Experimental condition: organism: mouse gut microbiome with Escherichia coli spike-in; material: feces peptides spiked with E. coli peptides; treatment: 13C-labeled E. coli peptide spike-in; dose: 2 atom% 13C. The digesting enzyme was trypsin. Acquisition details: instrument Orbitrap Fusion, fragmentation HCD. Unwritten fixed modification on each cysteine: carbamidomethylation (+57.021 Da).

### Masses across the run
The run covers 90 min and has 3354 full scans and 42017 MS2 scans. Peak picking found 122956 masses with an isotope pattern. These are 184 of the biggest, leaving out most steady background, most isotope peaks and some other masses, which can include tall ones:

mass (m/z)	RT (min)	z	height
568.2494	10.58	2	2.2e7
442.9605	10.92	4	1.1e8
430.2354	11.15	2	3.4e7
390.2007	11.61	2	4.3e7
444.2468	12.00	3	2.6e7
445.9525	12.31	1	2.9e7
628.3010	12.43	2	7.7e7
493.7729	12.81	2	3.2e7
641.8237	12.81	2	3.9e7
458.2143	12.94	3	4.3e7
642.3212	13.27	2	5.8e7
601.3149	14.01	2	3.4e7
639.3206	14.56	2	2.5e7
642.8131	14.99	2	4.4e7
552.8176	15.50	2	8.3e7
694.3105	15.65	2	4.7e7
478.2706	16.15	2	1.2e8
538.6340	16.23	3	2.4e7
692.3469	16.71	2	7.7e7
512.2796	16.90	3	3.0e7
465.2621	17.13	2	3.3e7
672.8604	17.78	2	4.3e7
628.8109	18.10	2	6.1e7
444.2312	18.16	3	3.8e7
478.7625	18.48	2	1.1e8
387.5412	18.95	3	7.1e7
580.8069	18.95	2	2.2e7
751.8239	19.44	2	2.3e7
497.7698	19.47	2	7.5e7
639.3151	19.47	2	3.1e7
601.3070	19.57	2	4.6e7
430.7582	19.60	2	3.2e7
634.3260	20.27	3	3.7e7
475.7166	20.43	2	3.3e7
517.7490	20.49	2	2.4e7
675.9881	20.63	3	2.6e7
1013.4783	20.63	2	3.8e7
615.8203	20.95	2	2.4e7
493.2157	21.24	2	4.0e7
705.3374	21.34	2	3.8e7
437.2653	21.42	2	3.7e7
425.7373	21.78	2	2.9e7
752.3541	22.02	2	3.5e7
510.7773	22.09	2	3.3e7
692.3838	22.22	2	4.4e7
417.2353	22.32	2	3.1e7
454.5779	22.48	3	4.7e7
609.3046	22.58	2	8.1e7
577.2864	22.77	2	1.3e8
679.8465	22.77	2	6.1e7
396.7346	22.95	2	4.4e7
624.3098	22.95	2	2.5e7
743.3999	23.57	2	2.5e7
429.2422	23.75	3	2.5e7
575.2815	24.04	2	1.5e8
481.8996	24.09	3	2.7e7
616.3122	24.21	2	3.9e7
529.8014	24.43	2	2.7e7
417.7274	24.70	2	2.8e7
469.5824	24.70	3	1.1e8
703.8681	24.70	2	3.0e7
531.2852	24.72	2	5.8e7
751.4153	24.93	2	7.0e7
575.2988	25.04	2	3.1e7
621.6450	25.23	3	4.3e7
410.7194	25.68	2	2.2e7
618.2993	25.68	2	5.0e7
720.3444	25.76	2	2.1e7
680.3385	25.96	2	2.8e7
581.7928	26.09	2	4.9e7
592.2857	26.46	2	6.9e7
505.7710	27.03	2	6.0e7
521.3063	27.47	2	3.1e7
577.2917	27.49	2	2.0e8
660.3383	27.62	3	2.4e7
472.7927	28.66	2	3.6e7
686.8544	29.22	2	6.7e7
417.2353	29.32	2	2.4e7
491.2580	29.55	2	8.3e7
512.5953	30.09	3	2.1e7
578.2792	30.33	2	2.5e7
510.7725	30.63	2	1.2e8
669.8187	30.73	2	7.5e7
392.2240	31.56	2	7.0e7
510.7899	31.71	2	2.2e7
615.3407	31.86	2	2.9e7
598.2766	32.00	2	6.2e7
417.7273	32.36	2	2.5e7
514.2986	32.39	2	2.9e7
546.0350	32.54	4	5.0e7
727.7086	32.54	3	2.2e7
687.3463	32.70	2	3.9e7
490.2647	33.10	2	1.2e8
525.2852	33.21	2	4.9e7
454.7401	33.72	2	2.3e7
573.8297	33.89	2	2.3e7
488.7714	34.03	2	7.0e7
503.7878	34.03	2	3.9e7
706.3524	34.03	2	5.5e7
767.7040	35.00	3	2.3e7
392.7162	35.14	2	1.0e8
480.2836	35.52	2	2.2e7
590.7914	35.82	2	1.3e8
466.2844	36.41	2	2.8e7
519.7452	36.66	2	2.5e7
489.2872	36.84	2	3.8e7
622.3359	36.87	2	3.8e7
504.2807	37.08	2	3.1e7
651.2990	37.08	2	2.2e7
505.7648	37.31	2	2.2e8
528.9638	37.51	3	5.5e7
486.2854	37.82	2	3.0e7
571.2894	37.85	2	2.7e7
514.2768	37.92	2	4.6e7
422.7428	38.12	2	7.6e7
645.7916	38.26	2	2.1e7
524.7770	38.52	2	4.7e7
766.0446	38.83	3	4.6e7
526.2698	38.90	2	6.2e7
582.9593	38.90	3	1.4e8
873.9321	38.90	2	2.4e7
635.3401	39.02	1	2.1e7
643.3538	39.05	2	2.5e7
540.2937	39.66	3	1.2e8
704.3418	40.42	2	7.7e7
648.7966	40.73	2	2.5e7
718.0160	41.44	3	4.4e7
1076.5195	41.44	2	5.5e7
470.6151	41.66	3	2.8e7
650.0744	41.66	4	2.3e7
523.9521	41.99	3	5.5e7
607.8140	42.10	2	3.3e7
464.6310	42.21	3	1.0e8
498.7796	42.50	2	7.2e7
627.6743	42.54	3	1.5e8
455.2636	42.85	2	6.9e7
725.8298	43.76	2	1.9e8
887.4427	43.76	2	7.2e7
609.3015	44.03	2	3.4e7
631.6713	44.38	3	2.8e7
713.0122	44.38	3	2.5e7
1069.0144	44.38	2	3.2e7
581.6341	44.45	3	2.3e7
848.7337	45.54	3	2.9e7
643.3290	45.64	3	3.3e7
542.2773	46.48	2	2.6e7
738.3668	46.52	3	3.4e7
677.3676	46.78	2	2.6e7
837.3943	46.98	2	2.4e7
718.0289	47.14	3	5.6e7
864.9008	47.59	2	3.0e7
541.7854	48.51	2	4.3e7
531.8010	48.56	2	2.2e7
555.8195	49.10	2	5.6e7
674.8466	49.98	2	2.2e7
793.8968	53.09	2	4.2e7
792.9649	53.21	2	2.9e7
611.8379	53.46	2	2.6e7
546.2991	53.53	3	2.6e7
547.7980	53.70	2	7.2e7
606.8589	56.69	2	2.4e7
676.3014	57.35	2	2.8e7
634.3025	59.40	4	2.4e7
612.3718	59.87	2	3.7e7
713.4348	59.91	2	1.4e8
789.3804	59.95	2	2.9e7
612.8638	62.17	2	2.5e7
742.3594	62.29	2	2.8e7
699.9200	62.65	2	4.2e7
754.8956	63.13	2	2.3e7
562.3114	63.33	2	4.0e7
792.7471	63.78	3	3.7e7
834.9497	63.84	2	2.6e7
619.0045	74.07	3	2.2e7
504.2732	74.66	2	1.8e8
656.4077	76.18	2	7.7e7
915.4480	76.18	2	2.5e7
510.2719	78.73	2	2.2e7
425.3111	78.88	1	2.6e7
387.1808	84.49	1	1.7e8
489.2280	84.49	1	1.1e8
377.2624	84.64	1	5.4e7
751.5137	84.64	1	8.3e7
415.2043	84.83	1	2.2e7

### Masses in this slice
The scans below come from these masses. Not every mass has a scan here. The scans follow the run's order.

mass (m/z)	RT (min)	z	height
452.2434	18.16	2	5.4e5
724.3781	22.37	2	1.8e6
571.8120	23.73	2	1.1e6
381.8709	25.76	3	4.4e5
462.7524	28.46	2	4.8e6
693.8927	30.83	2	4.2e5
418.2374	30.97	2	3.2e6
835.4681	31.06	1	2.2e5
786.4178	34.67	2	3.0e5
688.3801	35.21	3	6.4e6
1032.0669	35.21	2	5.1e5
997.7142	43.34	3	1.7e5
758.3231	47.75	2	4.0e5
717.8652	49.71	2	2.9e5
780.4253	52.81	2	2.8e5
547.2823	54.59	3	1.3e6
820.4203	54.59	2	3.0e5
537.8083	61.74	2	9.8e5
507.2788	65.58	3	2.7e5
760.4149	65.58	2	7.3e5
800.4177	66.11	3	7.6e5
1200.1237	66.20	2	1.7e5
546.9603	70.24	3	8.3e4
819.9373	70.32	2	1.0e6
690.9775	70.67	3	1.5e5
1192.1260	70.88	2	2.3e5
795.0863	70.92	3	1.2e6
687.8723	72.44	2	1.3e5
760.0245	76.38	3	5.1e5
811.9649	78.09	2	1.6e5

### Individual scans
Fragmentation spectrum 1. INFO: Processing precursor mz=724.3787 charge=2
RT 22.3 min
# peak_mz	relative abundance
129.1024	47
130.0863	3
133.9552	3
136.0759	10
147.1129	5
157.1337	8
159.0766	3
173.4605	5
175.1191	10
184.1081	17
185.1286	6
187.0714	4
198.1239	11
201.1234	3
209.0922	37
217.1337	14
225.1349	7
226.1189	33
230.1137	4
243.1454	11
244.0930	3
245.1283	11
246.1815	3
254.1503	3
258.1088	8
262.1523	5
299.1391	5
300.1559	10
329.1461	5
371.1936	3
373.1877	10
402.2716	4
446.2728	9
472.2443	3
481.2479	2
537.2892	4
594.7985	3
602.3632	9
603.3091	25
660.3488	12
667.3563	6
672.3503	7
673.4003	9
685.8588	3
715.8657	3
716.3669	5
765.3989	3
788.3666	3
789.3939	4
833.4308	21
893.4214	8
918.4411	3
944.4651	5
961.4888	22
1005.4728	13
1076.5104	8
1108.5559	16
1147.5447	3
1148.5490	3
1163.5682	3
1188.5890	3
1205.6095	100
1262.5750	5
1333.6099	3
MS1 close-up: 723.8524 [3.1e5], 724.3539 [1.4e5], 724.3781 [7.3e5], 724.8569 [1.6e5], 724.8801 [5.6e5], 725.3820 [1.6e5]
Labelled peaks:
y11 1205.6095
b2-NH3 226.1189
y11^2+ 603.3091
y9 961.4888
y8 833.4308
y10 1108.5559
int PF-CO 217.1337
b2 243.1454
int PF 245.1283
y1 175.1191
int PFQ 373.1877
y6 602.3632
y4 446.2728
y7 673.4003
int AL-CO 157.1337
b2-H2O 225.1349
int AL 185.1286
y12^2+ 667.3563
y9-NH3 944.4651
y2 262.1523
precursor-NH3^2+ isotope 716.3669
precursor-NH3^2+ 715.8657
y11-NH3 1188.5890
int LS 201.1234
y11-NH3^2+ 594.7985
y9-H2O^2+ 472.2443
y9^2+ 481.2479
Candidate: NKPFQCAGVALSR
Reliability: 0.99

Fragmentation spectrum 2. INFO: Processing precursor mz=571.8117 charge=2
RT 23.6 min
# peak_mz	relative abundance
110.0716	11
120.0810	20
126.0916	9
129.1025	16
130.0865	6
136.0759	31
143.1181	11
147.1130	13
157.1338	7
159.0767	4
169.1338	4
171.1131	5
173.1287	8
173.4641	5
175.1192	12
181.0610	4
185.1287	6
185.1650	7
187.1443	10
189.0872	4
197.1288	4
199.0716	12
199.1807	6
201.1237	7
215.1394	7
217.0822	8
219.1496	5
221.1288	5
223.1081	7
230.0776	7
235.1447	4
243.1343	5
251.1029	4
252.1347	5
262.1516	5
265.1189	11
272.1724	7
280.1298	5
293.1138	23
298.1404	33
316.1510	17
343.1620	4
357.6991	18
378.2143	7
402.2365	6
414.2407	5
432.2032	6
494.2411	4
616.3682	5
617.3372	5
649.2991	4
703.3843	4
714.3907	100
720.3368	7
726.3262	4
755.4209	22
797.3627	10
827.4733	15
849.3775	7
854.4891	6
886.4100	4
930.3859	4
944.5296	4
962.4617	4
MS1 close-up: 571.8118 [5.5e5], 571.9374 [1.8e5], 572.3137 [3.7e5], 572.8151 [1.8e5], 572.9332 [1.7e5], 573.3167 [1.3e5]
Labelled peaks:
y7 714.3907
b3-H2O 298.1404
y7^2+ 357.6991
b3 316.1510
y8 827.4733
y1 175.1192
b2-H2O 199.0716
b2 217.0822
y6 617.3372
y8^2+ 414.2407
a2 189.0872
Candidate: ESVLPSNVAAR
Reliability: 0.99

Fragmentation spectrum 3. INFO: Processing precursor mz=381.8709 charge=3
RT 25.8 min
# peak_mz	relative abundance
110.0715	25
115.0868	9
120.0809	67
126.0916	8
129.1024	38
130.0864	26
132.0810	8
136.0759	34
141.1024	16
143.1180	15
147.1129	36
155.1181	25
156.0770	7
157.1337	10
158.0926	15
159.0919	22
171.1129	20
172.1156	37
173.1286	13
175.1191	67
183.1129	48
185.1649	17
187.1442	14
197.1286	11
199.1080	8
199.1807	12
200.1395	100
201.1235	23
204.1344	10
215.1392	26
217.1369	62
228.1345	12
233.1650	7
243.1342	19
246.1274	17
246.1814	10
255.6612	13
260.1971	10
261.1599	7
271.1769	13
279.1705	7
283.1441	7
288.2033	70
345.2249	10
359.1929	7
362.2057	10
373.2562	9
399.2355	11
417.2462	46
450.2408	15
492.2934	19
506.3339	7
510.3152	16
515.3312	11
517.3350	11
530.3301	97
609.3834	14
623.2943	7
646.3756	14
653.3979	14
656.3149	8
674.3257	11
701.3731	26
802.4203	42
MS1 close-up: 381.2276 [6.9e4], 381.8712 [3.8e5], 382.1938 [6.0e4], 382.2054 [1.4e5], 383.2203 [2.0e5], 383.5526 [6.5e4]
Labelled peaks:
a2 217.1369
y6 802.4203
y1-H2O 129.1024
y1 147.1129
y5 701.3731
y1-NH3 130.0864
imm W 159.0919
y7^2+ 450.2408
y3 359.1929
Candidate: MLPTWRPDK
Reliability: 0.99

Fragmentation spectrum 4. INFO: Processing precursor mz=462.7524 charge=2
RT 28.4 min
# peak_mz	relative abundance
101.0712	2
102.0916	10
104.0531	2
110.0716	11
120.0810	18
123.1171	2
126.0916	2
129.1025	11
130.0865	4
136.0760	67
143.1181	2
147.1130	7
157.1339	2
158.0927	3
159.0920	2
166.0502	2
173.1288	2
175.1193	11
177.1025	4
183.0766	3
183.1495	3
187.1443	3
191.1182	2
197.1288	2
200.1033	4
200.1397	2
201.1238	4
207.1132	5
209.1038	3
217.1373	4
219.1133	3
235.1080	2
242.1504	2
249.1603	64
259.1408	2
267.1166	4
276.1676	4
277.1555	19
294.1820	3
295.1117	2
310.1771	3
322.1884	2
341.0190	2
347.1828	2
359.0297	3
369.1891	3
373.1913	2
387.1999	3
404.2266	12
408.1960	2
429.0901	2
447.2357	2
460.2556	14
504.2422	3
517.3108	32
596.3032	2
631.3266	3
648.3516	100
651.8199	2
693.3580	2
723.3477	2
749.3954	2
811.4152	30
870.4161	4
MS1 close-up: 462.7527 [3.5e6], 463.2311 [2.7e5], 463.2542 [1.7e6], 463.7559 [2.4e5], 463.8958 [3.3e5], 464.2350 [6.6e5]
Labelled peaks:
y5 648.3516
imm Y 136.0760
a2 249.1603
y4 517.3108
y6 811.4152
b2 277.1555
y3 404.2266
y1 175.1193
y2 276.1676
int YM-CO 267.1166
y3-NH3 387.1999
y1-NH3 158.0927
b5-H2O 631.3266
imm M 104.0531
int MLQ 373.1913
imm Q 101.0712
int LQ 242.1504
int YM 295.1117
b3 408.1960
Candidate: LYMLQTR
Reliability: 0.90

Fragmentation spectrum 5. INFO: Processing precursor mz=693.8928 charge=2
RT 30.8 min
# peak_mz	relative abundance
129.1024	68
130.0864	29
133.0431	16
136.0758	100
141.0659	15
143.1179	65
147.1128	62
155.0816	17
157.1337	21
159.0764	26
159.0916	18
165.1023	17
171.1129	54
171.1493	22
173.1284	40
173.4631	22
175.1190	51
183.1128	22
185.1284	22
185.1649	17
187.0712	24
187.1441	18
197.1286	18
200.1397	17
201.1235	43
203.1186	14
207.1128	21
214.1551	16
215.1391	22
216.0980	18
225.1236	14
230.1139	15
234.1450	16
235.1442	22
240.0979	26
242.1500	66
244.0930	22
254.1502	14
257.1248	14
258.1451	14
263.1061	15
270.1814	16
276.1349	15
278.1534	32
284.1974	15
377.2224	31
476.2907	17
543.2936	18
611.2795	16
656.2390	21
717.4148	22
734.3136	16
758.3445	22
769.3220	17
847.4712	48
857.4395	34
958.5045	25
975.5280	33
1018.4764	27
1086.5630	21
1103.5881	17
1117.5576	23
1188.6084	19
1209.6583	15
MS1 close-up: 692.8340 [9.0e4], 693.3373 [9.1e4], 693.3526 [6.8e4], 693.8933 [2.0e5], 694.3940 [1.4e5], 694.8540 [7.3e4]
Labelled peaks:
y1-H2O 129.1024
a2 143.1179
y1 147.1128
b2 171.1129
y8 847.4712
y9 975.5280
y2 278.1534
y3 377.2224
y1-NH3 130.0864
y9-NH3 958.5045
y10-NH3 1086.5630
y10-H2O^2+ 543.2936
y4 476.2907
y10 1103.5881
b3 284.1974
Candidate: AVIQQGTNVVVMK
Reliability: 0.99

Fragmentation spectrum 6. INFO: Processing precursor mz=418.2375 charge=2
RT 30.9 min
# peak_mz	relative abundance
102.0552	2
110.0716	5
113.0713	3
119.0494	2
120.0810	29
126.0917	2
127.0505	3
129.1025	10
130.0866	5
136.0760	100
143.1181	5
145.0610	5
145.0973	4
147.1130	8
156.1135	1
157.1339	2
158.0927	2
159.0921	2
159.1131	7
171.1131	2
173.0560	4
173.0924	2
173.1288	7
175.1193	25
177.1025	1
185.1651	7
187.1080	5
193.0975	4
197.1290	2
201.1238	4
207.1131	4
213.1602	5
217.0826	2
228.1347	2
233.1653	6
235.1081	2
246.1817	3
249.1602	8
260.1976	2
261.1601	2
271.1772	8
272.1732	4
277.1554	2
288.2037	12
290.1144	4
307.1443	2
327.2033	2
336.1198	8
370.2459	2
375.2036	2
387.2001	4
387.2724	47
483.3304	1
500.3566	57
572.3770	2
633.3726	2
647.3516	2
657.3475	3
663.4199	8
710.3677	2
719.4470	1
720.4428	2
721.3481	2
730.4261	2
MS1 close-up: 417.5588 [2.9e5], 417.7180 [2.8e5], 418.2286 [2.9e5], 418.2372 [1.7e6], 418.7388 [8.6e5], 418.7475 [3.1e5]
Labelled peaks:
imm Y 136.0760
y4 500.3566
y3 387.2724
y1 175.1193
y2 288.2037
y5 663.4199
y2-NH3 271.1772
b3 336.1198
int YI-CO 249.1602
int IV-CO 185.1651
int IV 213.1602
a2 145.0610
b2 173.0560
y1-NH3 158.0927
y6 720.4428
y3-NH3 370.2459
int YI 277.1554
y4-NH3 483.3304
Candidate: DGYIVIR
Reliability: 0.99

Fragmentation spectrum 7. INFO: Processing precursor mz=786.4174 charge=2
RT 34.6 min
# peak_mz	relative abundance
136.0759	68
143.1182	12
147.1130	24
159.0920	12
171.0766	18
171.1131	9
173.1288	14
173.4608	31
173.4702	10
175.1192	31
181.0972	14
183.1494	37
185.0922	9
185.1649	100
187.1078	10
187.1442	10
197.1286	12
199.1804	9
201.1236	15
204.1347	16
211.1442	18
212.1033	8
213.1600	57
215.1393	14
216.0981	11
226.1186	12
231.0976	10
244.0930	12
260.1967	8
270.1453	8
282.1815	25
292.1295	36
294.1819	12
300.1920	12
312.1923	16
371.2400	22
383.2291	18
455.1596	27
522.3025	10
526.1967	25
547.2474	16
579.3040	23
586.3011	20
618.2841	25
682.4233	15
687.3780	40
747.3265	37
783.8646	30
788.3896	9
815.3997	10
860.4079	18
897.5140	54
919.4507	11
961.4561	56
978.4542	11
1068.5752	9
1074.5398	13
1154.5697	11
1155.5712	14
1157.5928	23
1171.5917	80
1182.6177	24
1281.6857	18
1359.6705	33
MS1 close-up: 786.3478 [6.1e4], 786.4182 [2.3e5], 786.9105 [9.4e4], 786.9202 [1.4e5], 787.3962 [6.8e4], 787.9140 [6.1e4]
Labelled peaks:
a2 185.1649
y11 1171.5917
b2 213.1600
y9 961.4561
y7 747.3265
y13 1359.6705
b3-H2O 282.1815
y6 618.2841
y1 147.1130
y11^2+ 586.3011
b4-H2O 383.2291
y8 860.4079
y2 204.1347
int TPI 312.1923
y5 547.2474
y11-NH3 isotope 1155.5712
y10 1074.5398
b3 300.1920
int TPI-H2O 294.1819
y11-NH3 1154.5697
y2-NH3 187.1078
Candidate: IVSTPITIEANNDGK
Reliability: 0.99

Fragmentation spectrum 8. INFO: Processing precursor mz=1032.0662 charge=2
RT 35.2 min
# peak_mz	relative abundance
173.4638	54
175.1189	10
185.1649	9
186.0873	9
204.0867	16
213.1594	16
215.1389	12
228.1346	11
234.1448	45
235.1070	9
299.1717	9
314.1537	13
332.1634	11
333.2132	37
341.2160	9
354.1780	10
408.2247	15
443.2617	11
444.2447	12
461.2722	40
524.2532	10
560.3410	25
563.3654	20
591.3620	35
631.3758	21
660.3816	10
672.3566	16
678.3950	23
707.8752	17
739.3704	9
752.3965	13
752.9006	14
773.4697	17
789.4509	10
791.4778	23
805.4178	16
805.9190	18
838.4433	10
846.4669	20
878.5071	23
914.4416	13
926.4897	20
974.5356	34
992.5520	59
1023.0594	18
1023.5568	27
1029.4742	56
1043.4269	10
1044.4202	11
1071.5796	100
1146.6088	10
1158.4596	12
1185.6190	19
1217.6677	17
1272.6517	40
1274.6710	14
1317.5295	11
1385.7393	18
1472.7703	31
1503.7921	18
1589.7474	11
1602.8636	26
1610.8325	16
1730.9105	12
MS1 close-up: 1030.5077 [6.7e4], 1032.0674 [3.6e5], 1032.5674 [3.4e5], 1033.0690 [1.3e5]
Labelled peaks:
y12 1071.5796
b10 992.5520
y2 234.1448
y14 1272.6517
y4 461.2722
y3 333.2132
b6 591.3620
y11 974.5356
y16 1472.7703
precursor-NH3^2+ 1023.5568
b18 1602.8636
y5 560.3410
b9 878.5071
b8 791.4778
b7 678.3950
y6 631.3758
y9 846.4669
a6 563.3654
y13 1185.6190
y17^2+ isotope 805.9190
precursor-H2O^2+ 1023.0594
y15 1385.7393
b17 1503.7921
b8-H2O 773.4697
b16-H2O^2+ 707.8752
b13 1217.6677
b15-H2O^2+ 672.3566
y17^2+ 805.4178
b2 213.1594
b17^2+ isotope 752.9006
b14 1274.6710
b17^2+ 752.3965
y4-NH3 444.2447
b19 1730.9105
int VQ 228.1346
y4-H2O 443.2617
y8 789.4509
b7-H2O 660.3816
a2 185.1649
int GAG 186.0873
int AVQ 299.1717
Candidate: VLLGAHSLSNPGAGSAAVQVSK
Reliability: 0.99

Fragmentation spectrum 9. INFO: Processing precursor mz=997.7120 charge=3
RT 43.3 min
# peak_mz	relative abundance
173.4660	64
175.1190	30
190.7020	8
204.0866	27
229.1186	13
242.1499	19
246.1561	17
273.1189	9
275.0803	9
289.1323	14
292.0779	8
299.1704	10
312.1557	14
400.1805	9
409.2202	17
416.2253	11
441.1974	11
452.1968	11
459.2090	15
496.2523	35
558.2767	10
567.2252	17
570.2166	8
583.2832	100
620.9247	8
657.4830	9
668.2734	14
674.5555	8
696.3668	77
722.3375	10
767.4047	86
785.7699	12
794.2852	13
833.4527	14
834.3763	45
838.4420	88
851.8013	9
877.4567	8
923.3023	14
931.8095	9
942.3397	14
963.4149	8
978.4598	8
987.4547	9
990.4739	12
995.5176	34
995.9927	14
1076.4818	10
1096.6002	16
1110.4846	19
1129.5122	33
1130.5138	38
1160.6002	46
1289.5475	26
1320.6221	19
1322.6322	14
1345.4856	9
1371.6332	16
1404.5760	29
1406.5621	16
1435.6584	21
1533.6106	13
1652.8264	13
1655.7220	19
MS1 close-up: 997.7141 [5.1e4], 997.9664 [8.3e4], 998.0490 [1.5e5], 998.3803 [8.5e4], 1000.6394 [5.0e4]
Labelled peaks:
y5 583.2832
y8 838.4420
y7 767.4047
y6 696.3668
y10 isotope 1130.5138
y4 496.2523
y10 1129.5122
y1 175.1190
y12 1404.5760
y11 1289.5475
b4 567.2252
y3 409.2202
y2 246.1561
b7 942.3397
b2 289.1323
b5 668.2734
b14-NH3^2+ 923.3023
y13 1533.6106
b12^2+ 794.2852
b12-NH3^2+ 785.7699
b3 452.1968
b14^2+ 931.8095
int CN 275.0803
b13^2+ 851.8013
int CM 292.0779
Candidate: CKYDTCNCQNNEDCMCAALSSYAR
Reliability: 0.99

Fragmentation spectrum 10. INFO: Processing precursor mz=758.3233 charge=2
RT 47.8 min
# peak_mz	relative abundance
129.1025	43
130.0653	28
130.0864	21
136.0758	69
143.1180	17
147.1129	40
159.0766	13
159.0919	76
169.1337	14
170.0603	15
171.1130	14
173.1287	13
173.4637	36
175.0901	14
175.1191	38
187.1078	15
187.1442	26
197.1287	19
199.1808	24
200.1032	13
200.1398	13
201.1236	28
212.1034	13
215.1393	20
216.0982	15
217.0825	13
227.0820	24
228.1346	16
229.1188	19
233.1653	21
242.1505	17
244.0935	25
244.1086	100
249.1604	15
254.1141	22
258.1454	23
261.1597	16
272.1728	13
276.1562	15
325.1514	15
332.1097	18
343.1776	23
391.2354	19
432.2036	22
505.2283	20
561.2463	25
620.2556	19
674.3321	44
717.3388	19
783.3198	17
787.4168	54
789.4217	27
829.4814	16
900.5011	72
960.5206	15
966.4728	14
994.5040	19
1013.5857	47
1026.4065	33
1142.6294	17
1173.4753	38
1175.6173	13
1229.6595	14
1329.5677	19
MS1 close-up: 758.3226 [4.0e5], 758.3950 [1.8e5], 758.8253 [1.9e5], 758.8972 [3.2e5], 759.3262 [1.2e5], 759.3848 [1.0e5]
Labelled peaks:
b2 244.1086
imm W 159.0919
imm Y 136.0758
y1-H2O 129.1025
y1 147.1129
y9 1173.4753
y8 1026.4065
b3 343.1776
y2-H2O 258.1454
y1-NH3 130.0864
y4 505.2283
y5 620.2556
y11 1329.5677
y6 783.3198
y2 276.1562
Candidate: WGVFNEYN(deam)NDEK
Reliability: 0.95

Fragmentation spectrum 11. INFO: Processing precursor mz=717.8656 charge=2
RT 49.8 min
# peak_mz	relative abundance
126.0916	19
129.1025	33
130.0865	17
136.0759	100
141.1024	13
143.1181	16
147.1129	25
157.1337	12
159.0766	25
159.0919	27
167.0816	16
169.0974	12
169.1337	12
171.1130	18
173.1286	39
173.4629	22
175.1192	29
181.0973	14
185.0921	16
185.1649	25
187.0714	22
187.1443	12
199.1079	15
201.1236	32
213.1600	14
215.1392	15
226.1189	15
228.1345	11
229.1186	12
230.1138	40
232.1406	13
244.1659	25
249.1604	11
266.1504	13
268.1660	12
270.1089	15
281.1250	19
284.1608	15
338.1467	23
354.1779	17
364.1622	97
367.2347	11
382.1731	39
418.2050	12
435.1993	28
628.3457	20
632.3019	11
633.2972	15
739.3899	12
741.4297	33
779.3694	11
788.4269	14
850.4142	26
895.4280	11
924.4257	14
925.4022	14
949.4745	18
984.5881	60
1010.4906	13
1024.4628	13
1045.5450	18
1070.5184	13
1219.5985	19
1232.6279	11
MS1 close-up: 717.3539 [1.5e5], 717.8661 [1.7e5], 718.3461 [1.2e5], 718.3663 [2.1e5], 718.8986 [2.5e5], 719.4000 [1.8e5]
Labelled peaks:
y1 175.1192
y8 850.4142
y9 949.4745
b2-H2O 185.0921
y4 418.2050
y6 632.3019
y7 779.3694
y12 1232.6279
Candidate: TTPSVVAFVDGGER
Reliability: 0.90

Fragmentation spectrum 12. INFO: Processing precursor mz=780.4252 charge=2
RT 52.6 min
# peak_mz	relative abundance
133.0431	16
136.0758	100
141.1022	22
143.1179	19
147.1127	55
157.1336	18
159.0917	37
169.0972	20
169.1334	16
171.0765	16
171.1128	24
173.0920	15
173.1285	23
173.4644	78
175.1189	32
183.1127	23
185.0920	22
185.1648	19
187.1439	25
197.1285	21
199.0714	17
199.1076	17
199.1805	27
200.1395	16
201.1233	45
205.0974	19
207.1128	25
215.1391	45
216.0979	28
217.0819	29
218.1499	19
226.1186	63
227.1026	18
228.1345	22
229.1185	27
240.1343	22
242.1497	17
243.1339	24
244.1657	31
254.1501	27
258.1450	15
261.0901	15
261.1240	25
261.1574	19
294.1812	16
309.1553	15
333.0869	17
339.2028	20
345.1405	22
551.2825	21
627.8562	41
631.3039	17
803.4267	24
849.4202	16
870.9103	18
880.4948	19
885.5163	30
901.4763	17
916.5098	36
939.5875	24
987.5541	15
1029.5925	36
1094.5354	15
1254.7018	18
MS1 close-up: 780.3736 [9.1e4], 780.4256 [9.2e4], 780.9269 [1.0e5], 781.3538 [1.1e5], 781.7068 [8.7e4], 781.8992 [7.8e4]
Labelled peaks:
y1 147.1127
y2-NH3 201.1233
y12^2+ 627.8562
y9 916.5098
y10 1029.5925
y8 803.4267
y2 218.1499
b2 205.0974
y12 1254.7018
y2-H2O 200.1395
Candidate: FGTPQIINDGVSIAK
Reliability: 0.99

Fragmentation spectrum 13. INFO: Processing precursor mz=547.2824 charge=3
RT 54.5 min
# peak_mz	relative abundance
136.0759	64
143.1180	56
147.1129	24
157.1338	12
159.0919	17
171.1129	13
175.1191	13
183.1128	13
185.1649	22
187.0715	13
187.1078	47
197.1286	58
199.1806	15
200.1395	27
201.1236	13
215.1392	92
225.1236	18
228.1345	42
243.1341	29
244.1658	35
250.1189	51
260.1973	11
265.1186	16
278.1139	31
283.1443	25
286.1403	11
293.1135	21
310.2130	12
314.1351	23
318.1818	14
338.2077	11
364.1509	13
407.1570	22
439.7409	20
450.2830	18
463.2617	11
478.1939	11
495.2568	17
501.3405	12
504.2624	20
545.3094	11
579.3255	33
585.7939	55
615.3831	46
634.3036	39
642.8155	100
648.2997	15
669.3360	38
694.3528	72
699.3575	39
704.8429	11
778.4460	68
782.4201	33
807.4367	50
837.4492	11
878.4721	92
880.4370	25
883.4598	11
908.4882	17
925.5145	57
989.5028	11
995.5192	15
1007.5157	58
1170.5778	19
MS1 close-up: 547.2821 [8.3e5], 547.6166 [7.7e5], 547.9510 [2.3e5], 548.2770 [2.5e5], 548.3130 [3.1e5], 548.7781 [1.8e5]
Labelled peaks:
y10^2+ 642.8155
y7 878.4721
a2 215.1392
y5 694.3528
imm Y 136.0759
y8 1007.5157
y9^2+ 585.7939
int NY-CO 250.1189
y6 807.4367
int IN 228.1345
y10-NH3^2+ 634.3036
y11^2+ 699.3575
y4 579.3255
int NY 278.1139
b2 243.1341
int IN-CO 200.1395
y1 147.1129
int NYE 407.1570
int YE 293.1135
y8^2+ 504.2624
y7^2+ 439.7409
y9 1170.5778
b2-H2O 225.1236
y3 450.2830
y8-H2O^2+ 495.2568
int YE-CO 265.1186
int YEA 364.1509
y8-H2O 989.5028
b3-H2O 338.2077
int NYEA 478.1939
Candidate: ELINYEALDEFRK
Reliability: 0.99

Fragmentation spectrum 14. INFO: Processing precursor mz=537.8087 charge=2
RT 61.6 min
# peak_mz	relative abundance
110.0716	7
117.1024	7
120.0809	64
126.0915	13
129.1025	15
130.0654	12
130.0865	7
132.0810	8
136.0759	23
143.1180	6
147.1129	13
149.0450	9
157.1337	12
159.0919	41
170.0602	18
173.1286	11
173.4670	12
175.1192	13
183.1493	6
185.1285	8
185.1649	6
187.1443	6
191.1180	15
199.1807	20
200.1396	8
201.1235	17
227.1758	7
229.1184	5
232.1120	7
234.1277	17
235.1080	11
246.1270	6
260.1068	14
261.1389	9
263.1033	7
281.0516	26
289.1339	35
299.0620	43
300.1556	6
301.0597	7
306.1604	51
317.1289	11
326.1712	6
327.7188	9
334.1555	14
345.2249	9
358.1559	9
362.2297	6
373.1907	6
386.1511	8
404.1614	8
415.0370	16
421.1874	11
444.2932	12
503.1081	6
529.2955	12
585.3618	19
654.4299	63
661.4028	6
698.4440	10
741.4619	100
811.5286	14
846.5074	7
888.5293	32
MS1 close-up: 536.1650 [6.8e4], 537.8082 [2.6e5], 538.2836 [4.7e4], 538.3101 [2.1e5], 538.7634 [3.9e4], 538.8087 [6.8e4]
Labelled peaks:
y7 741.4619
imm F 120.0809
y6 654.4299
a2 306.1604
imm W 159.0919
y8 888.5293
b2 334.1555
y1 175.1192
precursor-NH3^2+ 529.2955
y4 444.2932
int FS 235.1080
b3 421.1874
y6^2+ 327.7188
y3 345.2249
y7-H2O^2+ 362.2297
Candidate: WFSPIVGLR
Reliability: 0.99

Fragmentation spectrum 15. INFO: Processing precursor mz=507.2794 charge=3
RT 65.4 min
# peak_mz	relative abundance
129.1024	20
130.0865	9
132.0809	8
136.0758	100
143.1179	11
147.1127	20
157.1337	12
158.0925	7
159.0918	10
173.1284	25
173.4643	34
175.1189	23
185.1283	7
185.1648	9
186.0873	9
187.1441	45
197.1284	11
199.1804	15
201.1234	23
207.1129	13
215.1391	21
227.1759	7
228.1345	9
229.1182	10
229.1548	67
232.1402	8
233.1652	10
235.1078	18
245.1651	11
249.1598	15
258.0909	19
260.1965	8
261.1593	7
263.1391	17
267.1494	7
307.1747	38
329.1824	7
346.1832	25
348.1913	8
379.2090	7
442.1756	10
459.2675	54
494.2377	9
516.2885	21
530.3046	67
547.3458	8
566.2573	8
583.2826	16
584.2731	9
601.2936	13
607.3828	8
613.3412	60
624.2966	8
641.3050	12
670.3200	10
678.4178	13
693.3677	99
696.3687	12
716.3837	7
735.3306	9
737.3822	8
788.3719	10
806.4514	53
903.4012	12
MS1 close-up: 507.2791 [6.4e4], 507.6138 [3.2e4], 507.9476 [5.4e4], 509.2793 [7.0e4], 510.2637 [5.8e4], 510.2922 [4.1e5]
Labelled peaks:
imm Y 136.0758
y6 693.3677
y5 530.3046
y4 459.2675
y7 806.4514
a2 187.1441
int SI-CO 173.1284
y3 346.1832
y1 175.1189
int SI 201.1234
b2 215.1391
int YA 235.1078
b6-H2O 583.2826
int II-CO 199.1804
int YA-CO 207.1129
b6 601.2936
int AL-CO 157.1337
b7-H2O 696.3687
b2-H2O 197.1284
b6-NH3 584.2731
int NA 186.0873
int LN 228.1345
int IYA 348.1913
y2 232.1402
int II 227.1759
y1-NH3 158.0925
int AL 185.1283
b3 329.1824
Candidate: TLNANSIIYALNGR
Reliability: 0.99

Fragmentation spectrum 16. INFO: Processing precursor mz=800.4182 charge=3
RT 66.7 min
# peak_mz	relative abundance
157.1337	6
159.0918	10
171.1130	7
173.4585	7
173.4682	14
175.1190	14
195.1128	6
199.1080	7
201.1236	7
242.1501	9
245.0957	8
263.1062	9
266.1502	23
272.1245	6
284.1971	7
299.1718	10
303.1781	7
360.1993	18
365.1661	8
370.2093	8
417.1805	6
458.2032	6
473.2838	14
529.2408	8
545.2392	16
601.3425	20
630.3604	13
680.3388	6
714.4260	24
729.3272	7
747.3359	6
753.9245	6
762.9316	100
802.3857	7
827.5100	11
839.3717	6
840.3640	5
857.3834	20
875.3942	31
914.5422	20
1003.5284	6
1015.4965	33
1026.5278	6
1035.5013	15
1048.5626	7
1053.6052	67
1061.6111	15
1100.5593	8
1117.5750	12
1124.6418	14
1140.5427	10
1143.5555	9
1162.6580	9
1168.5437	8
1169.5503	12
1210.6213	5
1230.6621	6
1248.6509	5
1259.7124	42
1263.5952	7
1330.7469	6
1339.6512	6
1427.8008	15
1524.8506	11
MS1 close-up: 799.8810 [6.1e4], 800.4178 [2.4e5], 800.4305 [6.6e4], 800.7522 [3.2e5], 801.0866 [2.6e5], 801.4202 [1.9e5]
Labelled peaks:
y14^2+ 762.9316
y11 1259.7124
b8 875.3942
y6 714.4260
int PPA 266.1502
y5 601.3425
b8-H2O 857.3834
y8 914.5422
y3 360.1993
int PM(ox)TAQ 545.2392
y13 1427.8008
y9 1061.6111
y4 473.2838
y1 175.1190
y11^2+ 630.3604
y14 1524.8506
y7 827.5100
b11 1140.5427
int QIG 299.1718
y10 1162.6580
int LQ 242.1501
int PM(ox) 245.0957
int IG 171.1130
int TP 199.1080
int SL 201.1236
b7-H2O 729.3272
y2 303.1781
b7 747.3359
y14-H2O^2+ 753.9245
int PM(ox)TA 417.1805
int PP 195.1128
y12 1330.7469
y19-NH3^2+ 1026.5278
Candidate: QTTPM(ox)TAQPPAPTFSLLQIGQR
Reliability: 0.99

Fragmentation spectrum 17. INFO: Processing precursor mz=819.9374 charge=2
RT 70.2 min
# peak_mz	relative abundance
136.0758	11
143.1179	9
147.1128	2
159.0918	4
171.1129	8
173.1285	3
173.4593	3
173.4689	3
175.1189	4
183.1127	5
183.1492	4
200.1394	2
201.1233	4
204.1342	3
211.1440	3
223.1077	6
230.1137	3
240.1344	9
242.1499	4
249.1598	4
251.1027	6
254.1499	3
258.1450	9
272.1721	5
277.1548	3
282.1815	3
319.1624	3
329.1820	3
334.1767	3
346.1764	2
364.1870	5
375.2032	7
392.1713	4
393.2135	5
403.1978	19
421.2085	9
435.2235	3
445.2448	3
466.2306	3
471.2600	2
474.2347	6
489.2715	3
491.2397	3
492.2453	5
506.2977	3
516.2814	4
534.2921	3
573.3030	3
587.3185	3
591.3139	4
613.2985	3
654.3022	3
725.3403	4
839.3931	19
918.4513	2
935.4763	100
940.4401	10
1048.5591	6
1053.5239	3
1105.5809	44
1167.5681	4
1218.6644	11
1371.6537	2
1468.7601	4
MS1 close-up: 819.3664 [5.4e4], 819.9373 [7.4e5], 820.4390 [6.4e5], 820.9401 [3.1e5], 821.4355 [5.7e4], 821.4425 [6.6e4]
Labelled peaks:
y8 935.4763
y10 1105.5809
b4-H2O 403.1978
imm Y 136.0758
y11 1218.6644
b3 258.1450
b4 421.2085
a2 143.1179
b3-H2O 240.1344
b2 171.1129
int SY-CO 223.1077
int SY 251.1027
y9 1048.5591
a4 393.2135
int SYI 364.1870
b6 591.3139
y6 725.3403
b5-H2O 516.2814
y1 175.1189
y13 1468.7601
int YI-CO 249.1598
y3 392.1713
int IP-CO 183.1492
a5 506.2977
b5 534.2921
y5 654.3022
y4 491.2397
b6-H2O 573.3030
int YIG 334.1767
int YI 277.1548
int PLA 282.1815
int PLAY 445.2448
int IP 211.1440
y8-NH3 918.4513
int SYI-H2O 346.1764
Candidate: AVSYIGIPLAYVGCR
Reliability: 0.99

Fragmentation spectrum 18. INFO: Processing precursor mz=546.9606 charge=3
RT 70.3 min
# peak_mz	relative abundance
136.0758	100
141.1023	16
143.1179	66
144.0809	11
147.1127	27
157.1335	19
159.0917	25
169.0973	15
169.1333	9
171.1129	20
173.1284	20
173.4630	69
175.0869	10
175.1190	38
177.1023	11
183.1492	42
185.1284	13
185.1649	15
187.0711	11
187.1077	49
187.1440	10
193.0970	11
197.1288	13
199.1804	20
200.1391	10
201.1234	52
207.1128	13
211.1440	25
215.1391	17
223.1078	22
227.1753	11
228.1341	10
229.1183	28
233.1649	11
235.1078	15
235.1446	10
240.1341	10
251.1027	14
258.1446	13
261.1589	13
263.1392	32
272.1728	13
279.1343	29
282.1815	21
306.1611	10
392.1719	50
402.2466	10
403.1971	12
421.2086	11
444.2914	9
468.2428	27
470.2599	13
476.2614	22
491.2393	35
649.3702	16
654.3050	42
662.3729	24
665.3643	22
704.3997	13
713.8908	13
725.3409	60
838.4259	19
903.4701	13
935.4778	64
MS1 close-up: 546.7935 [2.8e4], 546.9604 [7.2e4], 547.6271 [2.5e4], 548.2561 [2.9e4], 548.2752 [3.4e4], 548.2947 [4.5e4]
Same neutral mass as scan 17, at another charge and at about the same time. The peaks in common include scan 17's b3, b4, y1, y3, y4, y5, y6 and y8.
Labelled peaks:
imm Y 136.0758
a2 143.1179
y8 935.4778
y6 725.3409
y3 392.1719
y5 654.3050
y1 175.1190
y4 491.2393
y8^2+ 468.2428
int PLA 282.1815
b2 171.1129
y7 838.4259
b3 258.1446
b7 704.3997
b4-H2O 403.1971
b4 421.2086
b3-H2O 240.1341
Candidate: AVSYIGIPLAYVGCR
Reliability: 0.99

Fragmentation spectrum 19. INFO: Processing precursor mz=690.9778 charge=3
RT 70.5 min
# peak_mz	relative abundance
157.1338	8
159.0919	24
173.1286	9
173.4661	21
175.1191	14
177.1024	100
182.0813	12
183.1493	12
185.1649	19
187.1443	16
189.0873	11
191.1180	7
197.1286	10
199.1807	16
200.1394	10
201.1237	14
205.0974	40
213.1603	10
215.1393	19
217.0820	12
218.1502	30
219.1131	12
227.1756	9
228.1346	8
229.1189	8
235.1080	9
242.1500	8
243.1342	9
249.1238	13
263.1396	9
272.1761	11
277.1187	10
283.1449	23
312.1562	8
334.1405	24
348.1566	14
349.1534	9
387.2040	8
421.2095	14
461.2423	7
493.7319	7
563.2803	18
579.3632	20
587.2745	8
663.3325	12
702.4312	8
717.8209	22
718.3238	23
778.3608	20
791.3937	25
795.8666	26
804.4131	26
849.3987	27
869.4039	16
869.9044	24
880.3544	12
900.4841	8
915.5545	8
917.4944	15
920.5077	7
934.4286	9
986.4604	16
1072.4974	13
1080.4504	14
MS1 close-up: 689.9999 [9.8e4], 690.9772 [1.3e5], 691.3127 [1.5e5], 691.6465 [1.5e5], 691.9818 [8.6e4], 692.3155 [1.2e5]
Labelled peaks:
a2 177.1024
b2 205.0974
y2 218.1502
y9 849.3987
y15^2+ 795.8666
imm W 159.0919
b3 334.1405
y16^2+ isotope 869.9044
y13^2+ isotope 718.3238
y13^2+ 717.8209
y8 778.3608
y10 986.4604
y16^2+ 869.4039
y2-NH3 201.1237
y7 663.3325
y2-H2O 200.1394
y10^2+ 493.7319
Candidate: GFEFGVFDWHAN(deam)GTATDAK
Reliability: 0.99

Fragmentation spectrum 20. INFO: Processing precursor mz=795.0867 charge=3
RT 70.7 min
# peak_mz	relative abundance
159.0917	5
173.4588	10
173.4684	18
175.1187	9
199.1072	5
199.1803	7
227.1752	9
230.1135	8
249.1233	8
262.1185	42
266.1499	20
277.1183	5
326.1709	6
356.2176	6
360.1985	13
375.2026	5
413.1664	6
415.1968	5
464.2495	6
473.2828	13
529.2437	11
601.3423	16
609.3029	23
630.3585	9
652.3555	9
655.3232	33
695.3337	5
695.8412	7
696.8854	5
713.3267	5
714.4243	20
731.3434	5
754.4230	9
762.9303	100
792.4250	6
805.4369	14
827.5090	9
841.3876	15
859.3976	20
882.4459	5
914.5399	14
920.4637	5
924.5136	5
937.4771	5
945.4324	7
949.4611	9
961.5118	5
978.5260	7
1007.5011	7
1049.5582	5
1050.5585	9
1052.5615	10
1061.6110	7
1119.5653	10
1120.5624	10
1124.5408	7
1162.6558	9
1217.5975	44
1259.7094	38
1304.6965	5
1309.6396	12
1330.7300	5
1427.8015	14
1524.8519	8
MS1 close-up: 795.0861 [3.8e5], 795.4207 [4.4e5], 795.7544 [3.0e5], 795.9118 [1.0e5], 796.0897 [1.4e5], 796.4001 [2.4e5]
Against scan 16, the neutral mass is about 15.99 Da lighter. Recurring here: that scan's y8, y9, y10, y11, y11^2+, y13, y14 and y14^2+. Moved by the same mass: that scan's b7 to 731.3434, b8 to 859.3976, b11 to 1124.5408.
Labelled peaks:
y14^2+ 762.9303
y11 1259.7094
y6 714.4243
int PPA 266.1499
b8 859.3976
y5 601.3423
b8-H2O 841.3876
y13 1427.8015
y8 914.5399
y3 360.1985
y4 473.2828
int PMTAQ 529.2437
y1 175.1187
y11^2+ 630.3585
int LL 227.1752
y7 827.5090
y10 1162.6558
y14-NH3^2+ 754.4230
b2 230.1135
int TF 249.1233
y14 1524.8519
y9 1061.6110
int LL-CO 199.1803
b11 1124.5408
y18^2+ 978.5260
int PPAPT 464.2495
b7-H2O 713.3267
int TP 199.1072
b7 731.3434
Candidate: QTTPMTAQPPAPTFSLLQIGQR
Reliability: 0.99

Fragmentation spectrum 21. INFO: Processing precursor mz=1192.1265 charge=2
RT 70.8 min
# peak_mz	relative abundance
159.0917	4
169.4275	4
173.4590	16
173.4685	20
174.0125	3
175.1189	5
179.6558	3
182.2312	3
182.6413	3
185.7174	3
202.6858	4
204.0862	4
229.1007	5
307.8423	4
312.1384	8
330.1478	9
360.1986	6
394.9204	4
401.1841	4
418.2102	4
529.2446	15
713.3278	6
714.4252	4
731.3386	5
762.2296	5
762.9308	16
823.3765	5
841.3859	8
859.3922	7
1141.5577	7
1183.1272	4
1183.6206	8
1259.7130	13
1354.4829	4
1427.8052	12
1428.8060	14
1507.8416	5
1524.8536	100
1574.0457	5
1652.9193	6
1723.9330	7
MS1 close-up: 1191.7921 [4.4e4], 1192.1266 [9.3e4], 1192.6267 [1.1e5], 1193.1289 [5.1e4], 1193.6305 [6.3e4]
The same neutral mass as scan 20, in a different charge state and at about the same time. The peaks in common include scan 20's b8, y1, y3, y6, y11, y13, y14 and y14^2+.
Labelled peaks:
y14 1524.8536
y14^2+ 762.9308
int PMTAQ 529.2446
y13 isotope 1428.8060
y11 1259.7130
y13 1427.8052
int TPM 330.1478
b8-H2O 841.3859
int TPM-H2O 312.1384
precursor-NH3^2+ 1183.6206
b8 859.3922
b7-H2O 713.3278
y15 1652.9193
y3 360.1986
b7 731.3386
y1 175.1189
int PM 229.1007
int PMTA 401.1841
precursor-H2O^2+ 1183.1272
y6 714.4252
Candidate: QTTPMTAQPPAPTFSLLQIGQR
Reliability: 0.90

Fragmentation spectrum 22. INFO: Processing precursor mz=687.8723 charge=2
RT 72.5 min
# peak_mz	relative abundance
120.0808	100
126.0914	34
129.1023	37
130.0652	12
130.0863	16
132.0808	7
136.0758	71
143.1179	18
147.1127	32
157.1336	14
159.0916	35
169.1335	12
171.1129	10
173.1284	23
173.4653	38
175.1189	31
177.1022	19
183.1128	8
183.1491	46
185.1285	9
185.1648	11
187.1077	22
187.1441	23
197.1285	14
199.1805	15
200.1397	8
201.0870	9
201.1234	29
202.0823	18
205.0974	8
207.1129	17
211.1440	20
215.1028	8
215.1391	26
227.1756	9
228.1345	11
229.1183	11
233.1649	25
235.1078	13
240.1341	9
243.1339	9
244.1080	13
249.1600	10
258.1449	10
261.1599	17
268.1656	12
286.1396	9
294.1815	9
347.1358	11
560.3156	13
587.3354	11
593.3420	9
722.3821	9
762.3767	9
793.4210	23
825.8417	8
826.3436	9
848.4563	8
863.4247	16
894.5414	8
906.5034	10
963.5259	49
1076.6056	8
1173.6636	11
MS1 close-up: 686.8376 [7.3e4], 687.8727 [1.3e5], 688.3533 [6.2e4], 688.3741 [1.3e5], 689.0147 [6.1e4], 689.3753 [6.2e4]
Labelled peaks:
imm F 120.0808
y9 963.5259
y1 175.1189
y7 793.4210
b2 202.0823
int PLG 268.1656
y11 1173.6636
y11^2+ 587.3354
y8 906.5034
y6 722.3821
y5 593.3420
y10 1076.6056
Candidate: SNPLGLAEFALSR
Reliability: 0.99

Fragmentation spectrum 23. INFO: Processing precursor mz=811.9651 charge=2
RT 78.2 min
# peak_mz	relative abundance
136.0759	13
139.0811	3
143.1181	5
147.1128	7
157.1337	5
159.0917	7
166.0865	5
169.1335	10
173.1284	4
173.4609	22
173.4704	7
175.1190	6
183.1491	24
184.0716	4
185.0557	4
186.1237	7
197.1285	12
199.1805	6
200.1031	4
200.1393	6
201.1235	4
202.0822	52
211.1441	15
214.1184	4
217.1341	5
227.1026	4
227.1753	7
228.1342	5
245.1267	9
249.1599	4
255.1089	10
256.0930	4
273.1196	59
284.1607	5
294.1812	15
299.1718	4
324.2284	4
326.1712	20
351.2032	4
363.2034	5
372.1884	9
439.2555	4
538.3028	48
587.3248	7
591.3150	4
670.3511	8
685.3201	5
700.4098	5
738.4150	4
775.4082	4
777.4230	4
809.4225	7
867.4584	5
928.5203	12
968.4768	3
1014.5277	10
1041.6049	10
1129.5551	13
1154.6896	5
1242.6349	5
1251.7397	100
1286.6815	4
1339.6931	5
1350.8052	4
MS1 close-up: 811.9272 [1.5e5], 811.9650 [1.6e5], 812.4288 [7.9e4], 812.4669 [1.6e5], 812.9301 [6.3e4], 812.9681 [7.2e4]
Labelled peaks:
y11 1251.7397
b3 273.1196
b2 202.0822
int PL-CO 183.1491
int PL 211.1441
int VP 197.1285
y8 928.5203
b3-H2O 255.1089
y9 1041.6049
int VP-CO 169.1335
b4 372.1884
a3 245.1267
y5 587.3248
int LL 227.1753
int LL-CO 199.1805
int LN-CO 200.1393
y1 175.1190
y6 700.4098
y10 1154.6896
int LN 228.1342
int PLLD 439.2555
int LNA 299.1718
b2-NH3 185.0557
y12 1350.8052
b3-NH3 256.0930
b2-H2O 184.0716
int PLL 324.2284
Candidate: NSAVPLLDLLNLNAR
Reliability: 0.99

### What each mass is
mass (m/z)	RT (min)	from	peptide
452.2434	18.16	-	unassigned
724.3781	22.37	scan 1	NKPFQCAGVALSR
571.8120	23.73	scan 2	ESVLPSNVAAR
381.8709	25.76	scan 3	MLPTWRPDK
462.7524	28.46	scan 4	LYMLQTR
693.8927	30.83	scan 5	AVIQQGTNVVVMK
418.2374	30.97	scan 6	DGYIVIR
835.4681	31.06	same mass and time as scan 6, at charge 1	DGYIVIR
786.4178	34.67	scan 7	IVSTPITIEANNDGK
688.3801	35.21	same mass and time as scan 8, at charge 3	VLLGAHSLSNPGAGSAAVQVSK
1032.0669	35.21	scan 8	VLLGAHSLSNPGAGSAAVQVSK
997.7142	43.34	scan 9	CKYDTCNCQNNEDCMCAALSSYAR
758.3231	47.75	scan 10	WGVFNEYN(deam)NDEK
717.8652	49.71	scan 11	TTPSVVAFVDGGER
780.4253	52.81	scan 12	FGTPQIINDGVSIAK
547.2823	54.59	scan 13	ELINYEALDEFRK
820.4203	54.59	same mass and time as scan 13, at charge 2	ELINYEALDEFRK
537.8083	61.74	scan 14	WFSPIVGLR
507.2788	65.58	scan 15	TLNANSIIYALNGR
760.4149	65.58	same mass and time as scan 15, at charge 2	TLNANSIIYALNGR
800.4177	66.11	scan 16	QTTPM(ox)TAQPPAPTFSLLQIGQR
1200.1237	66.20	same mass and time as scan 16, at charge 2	QTTPM(ox)TAQPPAPTFSLLQIGQR
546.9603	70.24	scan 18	AVSYIGIPLAYVGCR
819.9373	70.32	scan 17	AVSYIGIPLAYVGCR
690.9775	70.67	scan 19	GFEFGVFDWHAN(deam)GTATDAK
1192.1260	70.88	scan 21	QTTPMTAQPPAPTFSLLQIGQR
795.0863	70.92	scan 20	QTTPMTAQPPAPTFSLLQIGQR
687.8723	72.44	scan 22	SNPLGLAEFALSR
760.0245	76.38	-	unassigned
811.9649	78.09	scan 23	NSAVPLLDLLNLNAR